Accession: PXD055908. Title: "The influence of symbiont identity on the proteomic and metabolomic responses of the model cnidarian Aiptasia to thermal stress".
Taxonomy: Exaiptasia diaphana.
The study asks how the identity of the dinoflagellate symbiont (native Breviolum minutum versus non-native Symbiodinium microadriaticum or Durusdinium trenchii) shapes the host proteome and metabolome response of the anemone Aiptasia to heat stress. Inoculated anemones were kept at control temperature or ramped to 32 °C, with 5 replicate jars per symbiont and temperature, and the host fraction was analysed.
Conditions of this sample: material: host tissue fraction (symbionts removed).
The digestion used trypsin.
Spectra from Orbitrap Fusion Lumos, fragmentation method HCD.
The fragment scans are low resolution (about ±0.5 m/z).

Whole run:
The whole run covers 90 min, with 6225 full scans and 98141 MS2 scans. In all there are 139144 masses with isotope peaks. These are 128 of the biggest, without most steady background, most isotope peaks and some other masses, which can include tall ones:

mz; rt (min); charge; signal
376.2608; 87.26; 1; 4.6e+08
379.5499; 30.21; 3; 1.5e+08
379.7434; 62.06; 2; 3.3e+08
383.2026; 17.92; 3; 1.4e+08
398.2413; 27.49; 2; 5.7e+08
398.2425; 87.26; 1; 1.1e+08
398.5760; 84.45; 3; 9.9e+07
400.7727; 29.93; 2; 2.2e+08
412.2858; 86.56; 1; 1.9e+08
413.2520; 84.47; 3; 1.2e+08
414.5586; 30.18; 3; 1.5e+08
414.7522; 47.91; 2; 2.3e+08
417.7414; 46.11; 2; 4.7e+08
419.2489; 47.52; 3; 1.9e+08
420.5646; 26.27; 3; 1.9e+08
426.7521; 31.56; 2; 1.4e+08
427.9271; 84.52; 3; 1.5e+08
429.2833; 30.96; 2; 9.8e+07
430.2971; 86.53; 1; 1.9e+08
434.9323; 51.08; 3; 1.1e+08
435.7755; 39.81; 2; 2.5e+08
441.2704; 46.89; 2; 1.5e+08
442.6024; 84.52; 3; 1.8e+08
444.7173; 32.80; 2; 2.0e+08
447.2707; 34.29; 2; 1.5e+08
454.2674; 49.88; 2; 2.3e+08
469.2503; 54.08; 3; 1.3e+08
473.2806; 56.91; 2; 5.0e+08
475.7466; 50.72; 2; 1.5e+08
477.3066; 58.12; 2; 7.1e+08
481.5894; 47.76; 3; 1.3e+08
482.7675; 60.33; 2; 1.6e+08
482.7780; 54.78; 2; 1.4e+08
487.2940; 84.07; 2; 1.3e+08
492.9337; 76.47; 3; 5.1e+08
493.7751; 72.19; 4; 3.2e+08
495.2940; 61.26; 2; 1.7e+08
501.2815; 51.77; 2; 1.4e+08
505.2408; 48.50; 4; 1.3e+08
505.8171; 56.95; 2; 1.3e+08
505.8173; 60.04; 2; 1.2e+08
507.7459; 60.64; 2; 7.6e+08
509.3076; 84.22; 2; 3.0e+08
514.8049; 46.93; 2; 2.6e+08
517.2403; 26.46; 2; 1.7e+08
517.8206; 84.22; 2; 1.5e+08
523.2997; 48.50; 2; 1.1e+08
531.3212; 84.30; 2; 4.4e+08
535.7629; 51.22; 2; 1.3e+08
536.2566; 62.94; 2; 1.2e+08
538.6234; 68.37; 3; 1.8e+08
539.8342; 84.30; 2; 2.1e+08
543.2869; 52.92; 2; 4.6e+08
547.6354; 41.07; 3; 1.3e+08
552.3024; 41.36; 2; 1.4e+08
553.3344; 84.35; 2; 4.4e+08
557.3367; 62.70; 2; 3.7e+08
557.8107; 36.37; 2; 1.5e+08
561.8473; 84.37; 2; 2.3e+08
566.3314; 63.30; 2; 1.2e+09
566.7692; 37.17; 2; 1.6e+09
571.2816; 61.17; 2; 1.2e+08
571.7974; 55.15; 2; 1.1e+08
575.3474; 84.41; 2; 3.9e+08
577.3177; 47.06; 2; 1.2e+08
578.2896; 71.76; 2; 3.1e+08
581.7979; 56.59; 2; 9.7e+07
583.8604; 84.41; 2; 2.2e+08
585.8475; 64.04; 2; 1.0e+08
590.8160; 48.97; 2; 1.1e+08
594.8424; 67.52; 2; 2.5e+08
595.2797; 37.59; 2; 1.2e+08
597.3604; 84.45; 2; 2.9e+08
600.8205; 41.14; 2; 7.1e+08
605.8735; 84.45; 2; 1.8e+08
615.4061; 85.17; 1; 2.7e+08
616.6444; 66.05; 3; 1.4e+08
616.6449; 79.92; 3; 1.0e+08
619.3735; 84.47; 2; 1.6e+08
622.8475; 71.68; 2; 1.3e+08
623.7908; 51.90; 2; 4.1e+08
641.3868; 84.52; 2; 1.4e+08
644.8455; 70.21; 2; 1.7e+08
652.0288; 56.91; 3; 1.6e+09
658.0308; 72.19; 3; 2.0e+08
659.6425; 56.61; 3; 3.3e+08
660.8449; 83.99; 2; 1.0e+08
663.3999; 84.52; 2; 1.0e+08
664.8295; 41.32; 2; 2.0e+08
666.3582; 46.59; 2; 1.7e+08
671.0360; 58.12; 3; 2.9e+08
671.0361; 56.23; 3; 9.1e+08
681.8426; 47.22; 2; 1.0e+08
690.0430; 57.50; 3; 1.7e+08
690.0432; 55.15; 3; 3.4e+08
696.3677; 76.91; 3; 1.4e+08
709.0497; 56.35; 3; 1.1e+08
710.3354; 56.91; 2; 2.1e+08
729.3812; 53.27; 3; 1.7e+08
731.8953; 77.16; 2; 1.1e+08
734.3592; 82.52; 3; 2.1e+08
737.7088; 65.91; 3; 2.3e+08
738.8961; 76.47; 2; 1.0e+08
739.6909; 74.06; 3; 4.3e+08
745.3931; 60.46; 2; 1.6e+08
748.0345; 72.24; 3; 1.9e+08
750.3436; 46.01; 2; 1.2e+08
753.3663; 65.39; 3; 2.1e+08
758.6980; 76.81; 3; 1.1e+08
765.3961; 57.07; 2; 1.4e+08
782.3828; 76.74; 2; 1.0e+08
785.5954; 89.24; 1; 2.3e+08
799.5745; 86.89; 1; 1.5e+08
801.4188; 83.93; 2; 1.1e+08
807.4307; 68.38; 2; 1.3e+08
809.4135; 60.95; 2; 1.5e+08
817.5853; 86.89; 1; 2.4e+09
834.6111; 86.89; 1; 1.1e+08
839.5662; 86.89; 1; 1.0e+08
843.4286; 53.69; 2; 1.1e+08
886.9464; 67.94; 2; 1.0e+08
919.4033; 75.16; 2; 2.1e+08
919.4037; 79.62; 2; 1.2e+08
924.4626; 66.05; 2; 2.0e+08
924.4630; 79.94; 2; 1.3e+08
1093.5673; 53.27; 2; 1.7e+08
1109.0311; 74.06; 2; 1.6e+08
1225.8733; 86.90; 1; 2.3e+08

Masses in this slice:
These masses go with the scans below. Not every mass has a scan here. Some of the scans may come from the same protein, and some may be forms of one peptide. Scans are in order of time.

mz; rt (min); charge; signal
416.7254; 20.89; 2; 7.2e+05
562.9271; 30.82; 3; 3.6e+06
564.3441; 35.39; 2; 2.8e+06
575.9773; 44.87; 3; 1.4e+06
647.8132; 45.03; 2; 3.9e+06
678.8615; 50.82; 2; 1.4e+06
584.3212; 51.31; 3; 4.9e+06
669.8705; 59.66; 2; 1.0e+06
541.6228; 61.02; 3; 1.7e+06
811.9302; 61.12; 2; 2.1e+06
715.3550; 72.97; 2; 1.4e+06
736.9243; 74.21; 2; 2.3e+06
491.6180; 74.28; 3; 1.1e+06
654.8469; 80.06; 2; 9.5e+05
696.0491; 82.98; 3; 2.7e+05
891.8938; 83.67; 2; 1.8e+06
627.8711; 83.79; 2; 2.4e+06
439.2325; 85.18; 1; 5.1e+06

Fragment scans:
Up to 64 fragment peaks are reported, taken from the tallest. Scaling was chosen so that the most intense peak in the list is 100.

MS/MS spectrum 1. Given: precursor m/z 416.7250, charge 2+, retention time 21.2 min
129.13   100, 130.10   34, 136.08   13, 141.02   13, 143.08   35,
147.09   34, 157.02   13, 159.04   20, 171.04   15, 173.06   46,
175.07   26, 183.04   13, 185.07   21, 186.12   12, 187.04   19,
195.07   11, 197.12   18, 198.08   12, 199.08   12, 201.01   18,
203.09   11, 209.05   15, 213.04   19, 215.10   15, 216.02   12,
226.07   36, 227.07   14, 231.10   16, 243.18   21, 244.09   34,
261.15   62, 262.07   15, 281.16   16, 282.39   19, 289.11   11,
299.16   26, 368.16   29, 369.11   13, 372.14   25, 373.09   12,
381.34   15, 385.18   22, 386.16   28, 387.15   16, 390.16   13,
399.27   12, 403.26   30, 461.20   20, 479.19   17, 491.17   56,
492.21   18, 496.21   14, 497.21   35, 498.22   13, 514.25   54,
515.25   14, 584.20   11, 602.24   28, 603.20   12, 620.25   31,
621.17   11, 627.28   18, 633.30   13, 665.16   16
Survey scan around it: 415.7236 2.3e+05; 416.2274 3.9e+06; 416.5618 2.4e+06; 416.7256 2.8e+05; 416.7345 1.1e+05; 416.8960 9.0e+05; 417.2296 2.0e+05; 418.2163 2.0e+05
Annotated peaks: no assignments
Top candidate: no confident match

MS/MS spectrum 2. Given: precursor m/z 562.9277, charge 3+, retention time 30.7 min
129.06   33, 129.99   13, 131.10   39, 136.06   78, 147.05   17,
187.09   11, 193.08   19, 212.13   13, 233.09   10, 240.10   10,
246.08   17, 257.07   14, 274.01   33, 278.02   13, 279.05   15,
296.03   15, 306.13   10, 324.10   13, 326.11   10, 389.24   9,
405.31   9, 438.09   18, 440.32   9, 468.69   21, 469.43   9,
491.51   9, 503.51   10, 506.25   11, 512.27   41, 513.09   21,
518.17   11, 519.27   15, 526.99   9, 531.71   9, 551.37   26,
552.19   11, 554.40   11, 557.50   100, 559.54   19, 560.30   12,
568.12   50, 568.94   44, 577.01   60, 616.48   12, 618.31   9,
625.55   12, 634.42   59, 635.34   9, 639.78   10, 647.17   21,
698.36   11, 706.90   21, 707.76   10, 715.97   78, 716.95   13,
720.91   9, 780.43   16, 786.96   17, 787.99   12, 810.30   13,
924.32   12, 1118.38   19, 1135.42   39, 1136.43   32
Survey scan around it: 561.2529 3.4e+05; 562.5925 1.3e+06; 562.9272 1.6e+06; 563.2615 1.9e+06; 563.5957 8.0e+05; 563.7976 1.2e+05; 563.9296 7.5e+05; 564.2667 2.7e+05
Annotated peaks:
147.05,y1
389.24,y3
518.17,y4
647.17,y5
324.10,y5++
810.30,y6
924.32,y7
1135.42,y9
568.12,y9++
625.55,y10++
706.90,y11++
786.96,y12++
274.01,b2
129.06,y1-H2O
257.07,y2-H2O
1118.38,y9-NH3
246.08,a2
136.06,imm Y
1136.43,y9 iso1
Top candidate: LC[Carbamidomethyl]YNPNNYEENKK at M+1, 0.99

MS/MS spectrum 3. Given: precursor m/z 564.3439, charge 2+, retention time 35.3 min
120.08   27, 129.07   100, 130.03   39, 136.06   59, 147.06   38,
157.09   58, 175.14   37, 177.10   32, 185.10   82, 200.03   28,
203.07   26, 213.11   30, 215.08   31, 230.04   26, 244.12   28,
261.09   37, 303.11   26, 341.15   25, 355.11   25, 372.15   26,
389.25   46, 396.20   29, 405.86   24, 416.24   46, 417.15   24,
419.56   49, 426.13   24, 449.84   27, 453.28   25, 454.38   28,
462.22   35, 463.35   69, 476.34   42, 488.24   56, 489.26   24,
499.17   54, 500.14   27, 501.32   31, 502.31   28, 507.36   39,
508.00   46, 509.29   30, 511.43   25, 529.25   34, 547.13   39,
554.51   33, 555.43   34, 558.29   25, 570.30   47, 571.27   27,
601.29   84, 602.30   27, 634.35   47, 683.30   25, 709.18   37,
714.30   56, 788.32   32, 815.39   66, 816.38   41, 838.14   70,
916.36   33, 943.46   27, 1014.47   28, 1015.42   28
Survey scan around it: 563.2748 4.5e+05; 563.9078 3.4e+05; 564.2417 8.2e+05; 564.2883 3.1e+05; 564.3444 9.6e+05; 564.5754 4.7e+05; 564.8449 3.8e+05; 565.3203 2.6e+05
Annotated peaks:
147.06,y1
261.09,y2
389.25,y3
488.24,y4
601.29,y5
714.30,y6
815.39,y7
943.46,y8
1014.47,y9
508.00,y9++
185.10,b2
129.07,y1-H2O
244.12,y2-NH3
372.15,y3-NH3
396.20,b4-H2O
509.29,b5-H2O
157.09,a2
555.43,parent-H2O++
489.26,y4 iso1
602.30,y5 iso1
816.38,y7 iso1
Top candidate: IAQTIIVQNK, 0.99

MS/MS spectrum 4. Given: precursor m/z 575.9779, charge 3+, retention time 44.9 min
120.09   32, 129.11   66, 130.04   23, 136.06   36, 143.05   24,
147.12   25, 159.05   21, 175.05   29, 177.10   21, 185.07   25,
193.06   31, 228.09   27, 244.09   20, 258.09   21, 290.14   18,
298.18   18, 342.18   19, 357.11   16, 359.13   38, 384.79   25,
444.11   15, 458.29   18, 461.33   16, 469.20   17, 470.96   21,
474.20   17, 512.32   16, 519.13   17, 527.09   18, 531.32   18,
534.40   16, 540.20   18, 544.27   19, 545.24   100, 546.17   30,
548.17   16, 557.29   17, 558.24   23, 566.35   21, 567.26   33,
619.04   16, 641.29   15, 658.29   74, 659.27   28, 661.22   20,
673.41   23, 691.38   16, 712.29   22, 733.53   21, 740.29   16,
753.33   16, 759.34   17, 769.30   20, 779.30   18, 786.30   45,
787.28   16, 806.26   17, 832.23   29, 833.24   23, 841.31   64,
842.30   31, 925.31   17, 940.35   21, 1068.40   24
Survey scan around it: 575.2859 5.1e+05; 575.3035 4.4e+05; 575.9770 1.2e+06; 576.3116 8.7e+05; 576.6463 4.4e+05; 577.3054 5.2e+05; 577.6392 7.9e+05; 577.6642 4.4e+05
Annotated peaks:
175.05,y1
359.13,y3
458.29,y4
545.24,y5
658.29,y6
469.20,b5
641.29,b7
712.29,b8
357.11,b8++
841.31,b9
940.35,b10
470.96,b10++
1068.40,b11
244.09,y2-H2O
769.30,y7-NH3
342.18,a4 or y3-NH3
786.30,y7 or y15++
546.17,y5 iso1
659.27,y6 iso1
842.30,b9 iso1
Top candidate: GPSKVDGAEVQISVPSR, 0.99

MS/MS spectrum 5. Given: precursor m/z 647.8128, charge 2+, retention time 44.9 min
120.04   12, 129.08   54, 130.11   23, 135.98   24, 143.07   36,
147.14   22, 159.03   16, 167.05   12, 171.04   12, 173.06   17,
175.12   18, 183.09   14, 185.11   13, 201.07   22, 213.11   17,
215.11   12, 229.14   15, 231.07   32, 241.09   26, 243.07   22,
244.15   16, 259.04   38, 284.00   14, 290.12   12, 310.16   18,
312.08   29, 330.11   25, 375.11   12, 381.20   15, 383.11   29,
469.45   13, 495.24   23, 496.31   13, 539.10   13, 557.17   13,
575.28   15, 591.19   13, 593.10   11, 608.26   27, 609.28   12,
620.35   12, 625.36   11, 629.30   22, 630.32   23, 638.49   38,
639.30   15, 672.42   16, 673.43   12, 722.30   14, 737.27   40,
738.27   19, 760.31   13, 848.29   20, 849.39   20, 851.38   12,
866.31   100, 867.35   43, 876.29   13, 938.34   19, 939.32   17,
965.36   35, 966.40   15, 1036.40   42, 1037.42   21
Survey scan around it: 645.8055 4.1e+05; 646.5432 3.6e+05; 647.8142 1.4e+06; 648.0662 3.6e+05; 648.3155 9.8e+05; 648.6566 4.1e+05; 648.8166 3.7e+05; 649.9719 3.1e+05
Annotated peaks:
147.14,y1
310.16,y2
381.20,y3
495.24,y4
608.26,y5
737.27,y6
866.31,y7
965.36,y8
1036.40,y9
259.04,b2
330.11,b3
129.08,y1-H2O
591.19,y5-NH3
848.29,y7-H2O
241.09,b2-H2O
312.08,b3-H2O
231.07,a2
638.49,parent-H2O++
135.98,imm Y
609.28,y5 iso1
738.27,y6 iso1
867.35,y7 iso1
966.40,y8 iso1
1037.42,y9 iso1
Top candidate: EEAVEEINAYK, 0.99

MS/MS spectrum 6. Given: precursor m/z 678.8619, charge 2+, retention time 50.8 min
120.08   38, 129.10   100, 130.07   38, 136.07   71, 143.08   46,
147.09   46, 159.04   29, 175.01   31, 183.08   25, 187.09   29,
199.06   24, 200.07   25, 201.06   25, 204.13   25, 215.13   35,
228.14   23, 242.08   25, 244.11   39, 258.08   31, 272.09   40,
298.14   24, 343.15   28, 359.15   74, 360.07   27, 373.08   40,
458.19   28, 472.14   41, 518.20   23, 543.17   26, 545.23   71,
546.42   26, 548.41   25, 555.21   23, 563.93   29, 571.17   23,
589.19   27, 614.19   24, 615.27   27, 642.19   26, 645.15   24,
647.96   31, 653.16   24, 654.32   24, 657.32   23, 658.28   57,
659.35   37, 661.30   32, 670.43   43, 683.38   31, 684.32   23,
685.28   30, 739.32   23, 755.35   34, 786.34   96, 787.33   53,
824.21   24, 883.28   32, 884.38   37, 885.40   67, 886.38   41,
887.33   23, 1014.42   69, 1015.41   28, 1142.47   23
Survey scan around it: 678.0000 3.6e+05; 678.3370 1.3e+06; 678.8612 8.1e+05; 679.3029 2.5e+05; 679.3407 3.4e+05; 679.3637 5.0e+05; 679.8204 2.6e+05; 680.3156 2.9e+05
Against scan 4, the neutral mass is about 369.20 Da lighter. The peaks in common include that scan's y1, y3, y4, y5 and y6. Moved by the same mass: scan 4's b7 to 272.09 (b3 here), b8 to 343.15 (b4 here), b9 to 472.14 (b5 here), b10 to 571.17 (b6 here).
Annotated peaks:
175.01,y1
359.15,y3
458.19,y4
545.23,y5
658.28,y6
786.34,y7
885.40,y8
1014.42,y9
1142.47,y11
215.13,b2
272.09,b3
343.15,b4
472.14,b5
571.17,b6
187.09,a2
244.11,a3
543.17,a6 or y10++
546.42,y5 iso1
787.33,y7 iso1
886.38,y8 iso1
1015.41,y9 iso1
Top candidate: VDGAEVQISVPSR, 0.99

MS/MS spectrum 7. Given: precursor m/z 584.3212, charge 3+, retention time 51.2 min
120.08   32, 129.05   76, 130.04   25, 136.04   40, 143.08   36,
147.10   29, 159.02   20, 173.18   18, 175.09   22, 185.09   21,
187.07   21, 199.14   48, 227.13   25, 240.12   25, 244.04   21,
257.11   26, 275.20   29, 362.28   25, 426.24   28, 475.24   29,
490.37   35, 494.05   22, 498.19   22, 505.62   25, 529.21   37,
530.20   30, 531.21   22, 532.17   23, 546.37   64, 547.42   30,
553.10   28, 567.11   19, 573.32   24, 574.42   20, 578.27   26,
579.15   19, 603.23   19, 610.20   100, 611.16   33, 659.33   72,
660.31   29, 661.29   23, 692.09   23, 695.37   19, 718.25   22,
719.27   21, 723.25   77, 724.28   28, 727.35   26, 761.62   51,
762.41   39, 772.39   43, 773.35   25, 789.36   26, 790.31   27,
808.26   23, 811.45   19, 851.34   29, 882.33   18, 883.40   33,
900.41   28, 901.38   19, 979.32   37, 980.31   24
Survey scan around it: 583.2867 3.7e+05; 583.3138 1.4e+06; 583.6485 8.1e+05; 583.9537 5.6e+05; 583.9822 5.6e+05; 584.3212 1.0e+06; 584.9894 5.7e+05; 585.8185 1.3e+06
Annotated peaks:
147.10,y1
275.20,y2
475.24,y4
546.37,y5
659.33,y6
772.39,y7
900.41,y8
553.10,b5
610.20,b6
723.25,b7
362.28,b7++
851.34,b8
426.24,b8++
979.32,b9
490.37,b9++
603.23,b11++
129.05,y1-H2O
257.11,y2-H2O
578.27,parent-H2O+++
547.42,y5 iso1
611.16,b6 iso1
660.31,y6 iso1
724.28,b7 iso1
773.35,y7 iso1
901.38,y8 iso1
980.31,b9 iso1
Top candidate: [Acetyl]-ASHSQGIQQLLAAEKK, 0.99

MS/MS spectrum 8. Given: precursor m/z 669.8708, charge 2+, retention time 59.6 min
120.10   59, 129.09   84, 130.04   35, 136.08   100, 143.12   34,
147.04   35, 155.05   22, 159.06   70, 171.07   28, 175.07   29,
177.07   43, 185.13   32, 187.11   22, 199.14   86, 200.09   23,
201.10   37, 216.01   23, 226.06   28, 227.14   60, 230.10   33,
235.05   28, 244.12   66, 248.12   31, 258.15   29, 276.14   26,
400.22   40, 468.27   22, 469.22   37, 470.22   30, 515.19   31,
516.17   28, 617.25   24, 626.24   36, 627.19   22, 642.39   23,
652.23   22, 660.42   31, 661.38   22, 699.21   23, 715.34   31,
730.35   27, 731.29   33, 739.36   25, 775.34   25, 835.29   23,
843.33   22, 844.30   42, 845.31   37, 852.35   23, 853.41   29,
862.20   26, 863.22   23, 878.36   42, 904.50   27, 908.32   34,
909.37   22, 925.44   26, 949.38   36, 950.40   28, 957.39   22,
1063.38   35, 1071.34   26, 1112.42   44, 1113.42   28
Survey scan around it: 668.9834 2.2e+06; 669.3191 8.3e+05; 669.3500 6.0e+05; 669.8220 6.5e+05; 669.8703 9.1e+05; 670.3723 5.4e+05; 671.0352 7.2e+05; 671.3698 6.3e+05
Annotated peaks:
147.04,y1
244.12,y2
515.19,y5
715.34,y7
878.36,y8
949.38,y9
1112.42,y10
227.14,b2
129.09,y1-H2O
226.06,y2-H2O
199.14,a2
136.08,imm Y
950.40,y9 iso1
1113.42,y10 iso1
Top candidate: LLYAYAEATVPK, 0.99

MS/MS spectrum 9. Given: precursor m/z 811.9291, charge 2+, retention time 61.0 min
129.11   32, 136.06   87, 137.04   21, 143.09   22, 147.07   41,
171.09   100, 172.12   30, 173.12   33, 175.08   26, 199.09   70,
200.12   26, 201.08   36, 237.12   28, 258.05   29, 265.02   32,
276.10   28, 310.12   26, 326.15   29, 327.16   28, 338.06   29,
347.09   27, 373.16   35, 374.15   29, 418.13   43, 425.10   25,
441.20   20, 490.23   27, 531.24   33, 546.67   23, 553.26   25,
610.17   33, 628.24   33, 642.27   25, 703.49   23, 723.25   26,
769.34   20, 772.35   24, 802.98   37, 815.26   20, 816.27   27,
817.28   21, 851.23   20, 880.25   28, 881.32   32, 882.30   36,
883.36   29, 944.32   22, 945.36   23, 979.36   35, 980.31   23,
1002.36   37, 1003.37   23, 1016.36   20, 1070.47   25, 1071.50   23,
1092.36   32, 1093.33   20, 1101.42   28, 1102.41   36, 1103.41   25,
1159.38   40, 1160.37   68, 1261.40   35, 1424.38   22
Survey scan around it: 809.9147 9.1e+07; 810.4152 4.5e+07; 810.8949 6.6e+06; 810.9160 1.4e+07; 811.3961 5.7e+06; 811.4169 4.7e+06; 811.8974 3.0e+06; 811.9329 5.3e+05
Relative to scan 7, this peptide measures about 128.10 Da lighter. The peaks in common include scan 7's b5, b6, b7, b8, b9, b9++ and y1. Shifted by that mass: that scan's y4 to 347.09 (y3 here), y5 to 418.13 (y4 here), y6 to 531.24 (y5 here), y8 to 772.35 (y7 here).
Annotated peaks:
147.07,y1
276.10,y2
347.09,y3
418.13,y4
531.24,y5
772.35,y7
1070.47,y10
201.08,b2
338.06,b3
425.10,b4
553.26,b5
610.17,b6
723.25,b7
851.23,b8
979.36,b9
490.23,b9++
1092.36,b10
546.67,b10++
129.11,y1-H2O
258.05,y2-H2O
173.12,a2
310.12,a3
802.98,parent-H2O++
980.31,b9 iso1
1093.33,b10 iso1
Top candidate: [Acetyl]-ASHSQGIQQLLAAEK, 0.99

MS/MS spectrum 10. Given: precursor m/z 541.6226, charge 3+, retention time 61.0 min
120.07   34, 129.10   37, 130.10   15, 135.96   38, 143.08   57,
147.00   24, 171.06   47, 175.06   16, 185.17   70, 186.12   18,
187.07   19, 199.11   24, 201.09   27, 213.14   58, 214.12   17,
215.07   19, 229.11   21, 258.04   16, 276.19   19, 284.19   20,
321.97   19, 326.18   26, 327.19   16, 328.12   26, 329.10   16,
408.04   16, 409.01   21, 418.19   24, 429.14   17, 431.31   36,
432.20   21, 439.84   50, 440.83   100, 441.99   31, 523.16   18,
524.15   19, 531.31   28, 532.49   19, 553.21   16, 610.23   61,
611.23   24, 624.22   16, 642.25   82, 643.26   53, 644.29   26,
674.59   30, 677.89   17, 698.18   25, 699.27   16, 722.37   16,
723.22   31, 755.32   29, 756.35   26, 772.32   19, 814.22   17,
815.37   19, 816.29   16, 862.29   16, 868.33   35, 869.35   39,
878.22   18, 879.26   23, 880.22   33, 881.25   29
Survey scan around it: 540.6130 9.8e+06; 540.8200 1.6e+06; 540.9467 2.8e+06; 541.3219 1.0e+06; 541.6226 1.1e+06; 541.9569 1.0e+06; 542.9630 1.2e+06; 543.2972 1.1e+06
Same neutral mass as scan 9, in a different charge state and at about the same time. Shared peaks include scan 9's b5, b6, b7, y1, y2, y4, y5 and y7.
Annotated peaks:
147.00,y1
276.19,y2
418.19,y4
531.31,y5
772.32,y7
201.09,b2
213.14,b4++
553.21,b5
610.23,b6
723.22,b7
674.59,b13++
129.10,y1-H2O
755.32,y14++ or y7-NH3
611.23,b6 iso1
Top candidate: [Acetyl]-ASHSQGIQQLLAAEK, 0.99

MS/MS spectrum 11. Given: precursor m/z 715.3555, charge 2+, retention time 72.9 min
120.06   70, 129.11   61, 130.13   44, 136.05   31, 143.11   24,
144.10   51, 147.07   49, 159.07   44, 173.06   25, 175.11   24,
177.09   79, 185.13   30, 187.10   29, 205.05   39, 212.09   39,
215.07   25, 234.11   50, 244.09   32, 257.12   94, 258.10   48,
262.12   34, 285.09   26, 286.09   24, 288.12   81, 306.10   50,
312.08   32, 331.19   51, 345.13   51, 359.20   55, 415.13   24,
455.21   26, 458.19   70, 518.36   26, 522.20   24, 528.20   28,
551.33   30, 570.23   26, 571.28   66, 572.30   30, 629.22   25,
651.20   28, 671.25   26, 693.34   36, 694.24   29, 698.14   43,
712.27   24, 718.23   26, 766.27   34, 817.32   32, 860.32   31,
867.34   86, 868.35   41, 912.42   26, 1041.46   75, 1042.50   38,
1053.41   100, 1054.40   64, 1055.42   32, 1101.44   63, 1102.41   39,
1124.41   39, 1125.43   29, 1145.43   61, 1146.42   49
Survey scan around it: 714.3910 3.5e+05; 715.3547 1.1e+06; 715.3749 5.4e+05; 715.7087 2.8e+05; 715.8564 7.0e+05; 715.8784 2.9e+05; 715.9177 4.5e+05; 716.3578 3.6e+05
Annotated peaks:
147.07,y1
359.20,y3
522.20,y4
651.20,y5
766.27,y6
867.34,y7
1053.41,y8
1124.41,y9
205.05,b2
306.10,b3
518.36,y8-H2O++
187.10,b2-H2O
288.12,b3-H2O
177.09,a2
120.06,imm F
136.05,imm Y
159.07,imm W
868.35,y7 iso1
1054.40,y8 iso1
1125.43,y9 iso1
Top candidate: GFTAWTDEYLVK, 0.99

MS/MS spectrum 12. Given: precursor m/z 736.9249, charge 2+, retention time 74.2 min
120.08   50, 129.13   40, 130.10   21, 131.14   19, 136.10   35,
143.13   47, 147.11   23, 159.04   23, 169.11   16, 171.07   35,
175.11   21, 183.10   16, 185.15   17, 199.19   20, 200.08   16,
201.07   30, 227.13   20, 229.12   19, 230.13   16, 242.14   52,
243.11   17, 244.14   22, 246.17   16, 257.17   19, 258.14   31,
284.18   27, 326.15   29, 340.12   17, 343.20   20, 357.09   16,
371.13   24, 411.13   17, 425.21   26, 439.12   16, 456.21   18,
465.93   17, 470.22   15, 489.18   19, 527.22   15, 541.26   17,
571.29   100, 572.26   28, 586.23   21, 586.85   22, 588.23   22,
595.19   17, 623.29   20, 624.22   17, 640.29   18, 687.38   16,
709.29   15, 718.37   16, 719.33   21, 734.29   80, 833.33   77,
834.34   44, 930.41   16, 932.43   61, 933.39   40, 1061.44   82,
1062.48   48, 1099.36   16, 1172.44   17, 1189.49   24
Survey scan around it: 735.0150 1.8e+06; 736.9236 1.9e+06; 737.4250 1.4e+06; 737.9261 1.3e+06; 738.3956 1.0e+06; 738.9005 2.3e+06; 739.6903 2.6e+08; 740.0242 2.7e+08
Annotated peaks:
147.11,y1
246.17,y2
571.29,y5
734.29,y6
833.33,y7
932.43,y8
1061.44,y9
1189.49,y10
595.19,y10++
171.07,b2
284.18,b3
541.26,b5
640.29,b6
456.21,y4-H2O
623.29,b6-NH3
143.13,a2
136.10,imm Y
572.26,y5 iso1
834.34,y7 iso1
933.39,y8 iso1
1062.48,y9 iso1
Top candidate: GILQEVVYPEVVK, 0.99

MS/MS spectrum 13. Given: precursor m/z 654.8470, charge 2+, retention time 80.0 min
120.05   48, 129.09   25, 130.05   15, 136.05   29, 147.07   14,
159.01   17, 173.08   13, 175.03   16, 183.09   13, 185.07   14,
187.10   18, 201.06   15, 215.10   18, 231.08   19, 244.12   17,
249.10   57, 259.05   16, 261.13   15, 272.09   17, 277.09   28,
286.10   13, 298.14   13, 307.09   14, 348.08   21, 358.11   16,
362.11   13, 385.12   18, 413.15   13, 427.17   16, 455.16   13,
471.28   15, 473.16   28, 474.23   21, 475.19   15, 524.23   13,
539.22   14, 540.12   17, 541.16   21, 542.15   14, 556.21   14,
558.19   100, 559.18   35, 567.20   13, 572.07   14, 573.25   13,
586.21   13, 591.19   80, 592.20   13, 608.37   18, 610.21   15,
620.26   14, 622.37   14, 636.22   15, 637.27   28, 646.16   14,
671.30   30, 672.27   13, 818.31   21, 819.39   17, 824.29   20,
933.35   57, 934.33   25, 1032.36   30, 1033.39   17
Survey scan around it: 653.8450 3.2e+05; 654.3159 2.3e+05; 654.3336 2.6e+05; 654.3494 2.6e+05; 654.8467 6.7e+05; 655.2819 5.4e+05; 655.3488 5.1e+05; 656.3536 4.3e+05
Annotated peaks:
147.07,y1
261.13,y2
558.19,y5
671.30,y6
818.31,y7
933.35,y8
1032.36,y9
277.09,b2
541.16,y5-NH3
259.05,b2-H2O
358.11,b3-H2O
473.16,b4-H2O
249.10,a2
610.21,a5
348.08,y3 or a3
120.05,imm F
559.18,y5 iso1
672.27,y6 iso1
934.33,y8 iso1
1033.39,y9 iso1
Top candidate: EFVDFLPLSNK, 0.99

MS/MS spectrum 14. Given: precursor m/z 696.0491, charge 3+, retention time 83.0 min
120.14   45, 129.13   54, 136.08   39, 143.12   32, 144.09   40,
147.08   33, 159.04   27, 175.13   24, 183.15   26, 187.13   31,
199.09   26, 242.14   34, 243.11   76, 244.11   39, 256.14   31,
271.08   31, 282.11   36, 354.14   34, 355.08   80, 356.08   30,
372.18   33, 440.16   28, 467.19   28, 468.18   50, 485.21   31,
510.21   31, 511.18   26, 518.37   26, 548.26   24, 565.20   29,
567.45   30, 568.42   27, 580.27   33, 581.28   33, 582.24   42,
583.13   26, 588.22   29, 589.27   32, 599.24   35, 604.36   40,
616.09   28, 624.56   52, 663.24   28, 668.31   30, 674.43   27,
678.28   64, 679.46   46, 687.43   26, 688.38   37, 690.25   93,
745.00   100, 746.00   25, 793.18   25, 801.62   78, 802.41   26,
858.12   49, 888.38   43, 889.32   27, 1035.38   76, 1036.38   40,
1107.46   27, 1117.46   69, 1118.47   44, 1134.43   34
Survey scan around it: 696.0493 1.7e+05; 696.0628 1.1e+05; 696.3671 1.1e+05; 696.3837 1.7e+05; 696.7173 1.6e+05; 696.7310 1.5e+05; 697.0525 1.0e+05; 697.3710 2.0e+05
Annotated peaks:
147.08,y1
588.22,y5
888.38,y8
1035.38,y9
518.37,y9++
1134.43,y10
624.56,y11++
688.38,y12++
745.00,y13++
801.62,y14++
858.12,y15++
372.18,b3
485.21,b4
129.13,y1-H2O
467.19,b4-H2O
690.25,parent-H2O+++
120.14,imm F
889.32,y8 iso1
1036.38,y9 iso1
Top candidate: QDQLILQLVFGSRPQESK, 0.99

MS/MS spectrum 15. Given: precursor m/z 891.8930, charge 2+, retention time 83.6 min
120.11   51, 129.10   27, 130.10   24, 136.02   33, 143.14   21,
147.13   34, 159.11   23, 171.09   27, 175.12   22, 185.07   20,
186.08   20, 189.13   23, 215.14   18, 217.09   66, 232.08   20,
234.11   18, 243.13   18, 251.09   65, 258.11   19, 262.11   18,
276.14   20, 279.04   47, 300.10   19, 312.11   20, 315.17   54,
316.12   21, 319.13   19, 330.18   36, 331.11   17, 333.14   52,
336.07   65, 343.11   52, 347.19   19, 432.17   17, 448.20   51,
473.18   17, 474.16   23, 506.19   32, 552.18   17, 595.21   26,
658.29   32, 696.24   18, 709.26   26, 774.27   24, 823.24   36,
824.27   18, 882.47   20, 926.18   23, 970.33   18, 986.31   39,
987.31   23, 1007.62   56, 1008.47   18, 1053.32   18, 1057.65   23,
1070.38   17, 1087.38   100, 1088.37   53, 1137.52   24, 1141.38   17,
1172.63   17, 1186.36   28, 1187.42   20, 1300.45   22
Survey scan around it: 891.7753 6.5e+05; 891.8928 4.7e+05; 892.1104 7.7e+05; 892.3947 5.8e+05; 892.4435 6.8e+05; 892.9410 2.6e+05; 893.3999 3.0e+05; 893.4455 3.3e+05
Annotated peaks:
147.13,y1
333.14,y2
448.20,y3
595.21,y4
709.26,y5
823.24,y6
986.31,y7
1087.38,y8
1186.36,y9
1300.45,y10
279.04,b2
336.07,b3
696.24,b6
129.10,y1-H2O
315.17,y2-H2O
1070.38,y8-NH3
251.09,a2
120.11,imm F
136.02,imm Y
159.11,imm W
824.27,y6 iso1
987.31,y7 iso1
1088.37,y8 iso1
1187.42,y9 iso1
Top candidate: DYGFNVTYNNFDWK, 0.99

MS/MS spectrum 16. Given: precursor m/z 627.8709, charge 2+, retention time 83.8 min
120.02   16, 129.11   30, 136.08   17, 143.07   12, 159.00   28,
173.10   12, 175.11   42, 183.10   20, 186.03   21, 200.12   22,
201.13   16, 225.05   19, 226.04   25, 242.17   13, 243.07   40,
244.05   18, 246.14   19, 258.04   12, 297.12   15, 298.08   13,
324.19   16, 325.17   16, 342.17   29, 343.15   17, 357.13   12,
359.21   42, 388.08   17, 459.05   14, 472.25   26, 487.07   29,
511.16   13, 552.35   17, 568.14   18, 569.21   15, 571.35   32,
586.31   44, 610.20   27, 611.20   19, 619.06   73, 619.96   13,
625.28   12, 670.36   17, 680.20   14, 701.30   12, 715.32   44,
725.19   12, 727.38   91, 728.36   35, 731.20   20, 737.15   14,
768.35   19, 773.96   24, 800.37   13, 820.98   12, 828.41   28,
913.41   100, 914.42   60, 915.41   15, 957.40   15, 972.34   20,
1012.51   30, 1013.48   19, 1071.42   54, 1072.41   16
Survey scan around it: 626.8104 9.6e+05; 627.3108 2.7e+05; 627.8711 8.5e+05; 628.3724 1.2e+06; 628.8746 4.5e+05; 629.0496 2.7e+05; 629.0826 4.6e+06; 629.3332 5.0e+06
Annotated peaks:
175.11,y1
359.21,y3
472.25,y4
571.35,y5
670.36,y6
727.38,y7
913.41,y8
1012.51,y9
243.07,b2
342.17,b3
225.05,b2-H2O
226.04,b2-NH3
324.19,b3-H2O
325.17,b3-NH3
511.16,b4-NH3
568.14,b5-NH3
619.06,parent-H2O++
159.00,imm W
728.36,y7 iso1
914.42,y8 iso1
1013.48,y9 iso1
Top candidate: QNVWGVVLALR, 0.99

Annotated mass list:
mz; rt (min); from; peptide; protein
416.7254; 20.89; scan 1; unlabelled; -
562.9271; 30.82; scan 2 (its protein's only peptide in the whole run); LC[Carbamidomethyl]YNPNNYEENKK at M+1; glutathione transferase (A0A913WU54) (rests on one peptide)
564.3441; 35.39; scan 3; IAQTIIVQNK; Integrin alpha-2 domain-containing protein (A0A913XS43)
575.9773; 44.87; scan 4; GPSKVDGAEVQISVPSR; Integrin alpha-2 domain-containing protein (A0A913XS43)
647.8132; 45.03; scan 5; EEAVEEINAYK; V-type proton ATPase subunit G (A0A913X567)
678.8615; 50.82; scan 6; VDGAEVQISVPSR; Integrin alpha-2 domain-containing protein (A0A913XS43)
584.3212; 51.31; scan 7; [Acetyl]-ASHSQGIQQLLAAEKK; V-type proton ATPase subunit G (A0A913X567)
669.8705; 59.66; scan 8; LLYAYAEATVPK; Propionyl-CoA carboxylase beta chain, mitochondrial (A0A913XUU3)
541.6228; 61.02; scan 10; [Acetyl]-ASHSQGIQQLLAAEK; V-type proton ATPase subunit G (A0A913X567)
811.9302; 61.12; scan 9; [Acetyl]-ASHSQGIQQLLAAEK; V-type proton ATPase subunit G (A0A913X567)
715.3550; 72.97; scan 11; GFTAWTDEYLVK; JmjC domain-containing protein (A0A913XIE6)
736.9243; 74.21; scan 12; GILQEVVYPEVVK; Serine/threonine protein phosphatase 2A regulatory subunit (A0A913XS60)
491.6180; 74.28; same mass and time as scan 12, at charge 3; GILQEVVYPEVVK; Serine/threonine protein phosphatase 2A regulatory subunit (A0A913XS60)
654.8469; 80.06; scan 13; EFVDFLPLSNK; Propionyl-CoA carboxylase beta chain, mitochondrial (A0A913XUU3)
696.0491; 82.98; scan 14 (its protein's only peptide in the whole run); QDQLILQLVFGSRPQESK; protein-glutamine gamma-glutamyltransferase (A0A913YW52) (rests on one peptide)
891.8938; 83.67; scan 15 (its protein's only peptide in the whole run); DYGFNVTYNNFDWK; Uncharacterized protein (A0A913YHJ1) (rests on one peptide)
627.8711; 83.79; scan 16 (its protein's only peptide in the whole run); QNVWGVVLALR; Calponin-homology (CH) domain-containing protein (A0A913YMJ7) (rests on one peptide)
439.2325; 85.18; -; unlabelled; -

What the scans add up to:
- Scans 3, 4 and 6: 3 peptides of Integrin alpha-2 domain-containing protein (A0A913XS43). These scans cover residues 543-569 of its 773 residues.
- Scans 5, 7, 9 and 10: 3 peptides of V-type proton ATPase subunit G (A0A913X567). These scans cover residues 2-17 and 38-48 of its 116 residues.
- Scans 8 and 13: 2 peptides of Propionyl-CoA carboxylase beta chain, mitochondrial (A0A913XUU3). These scans cover residues 281-291 and 423-434 of its 570 residues.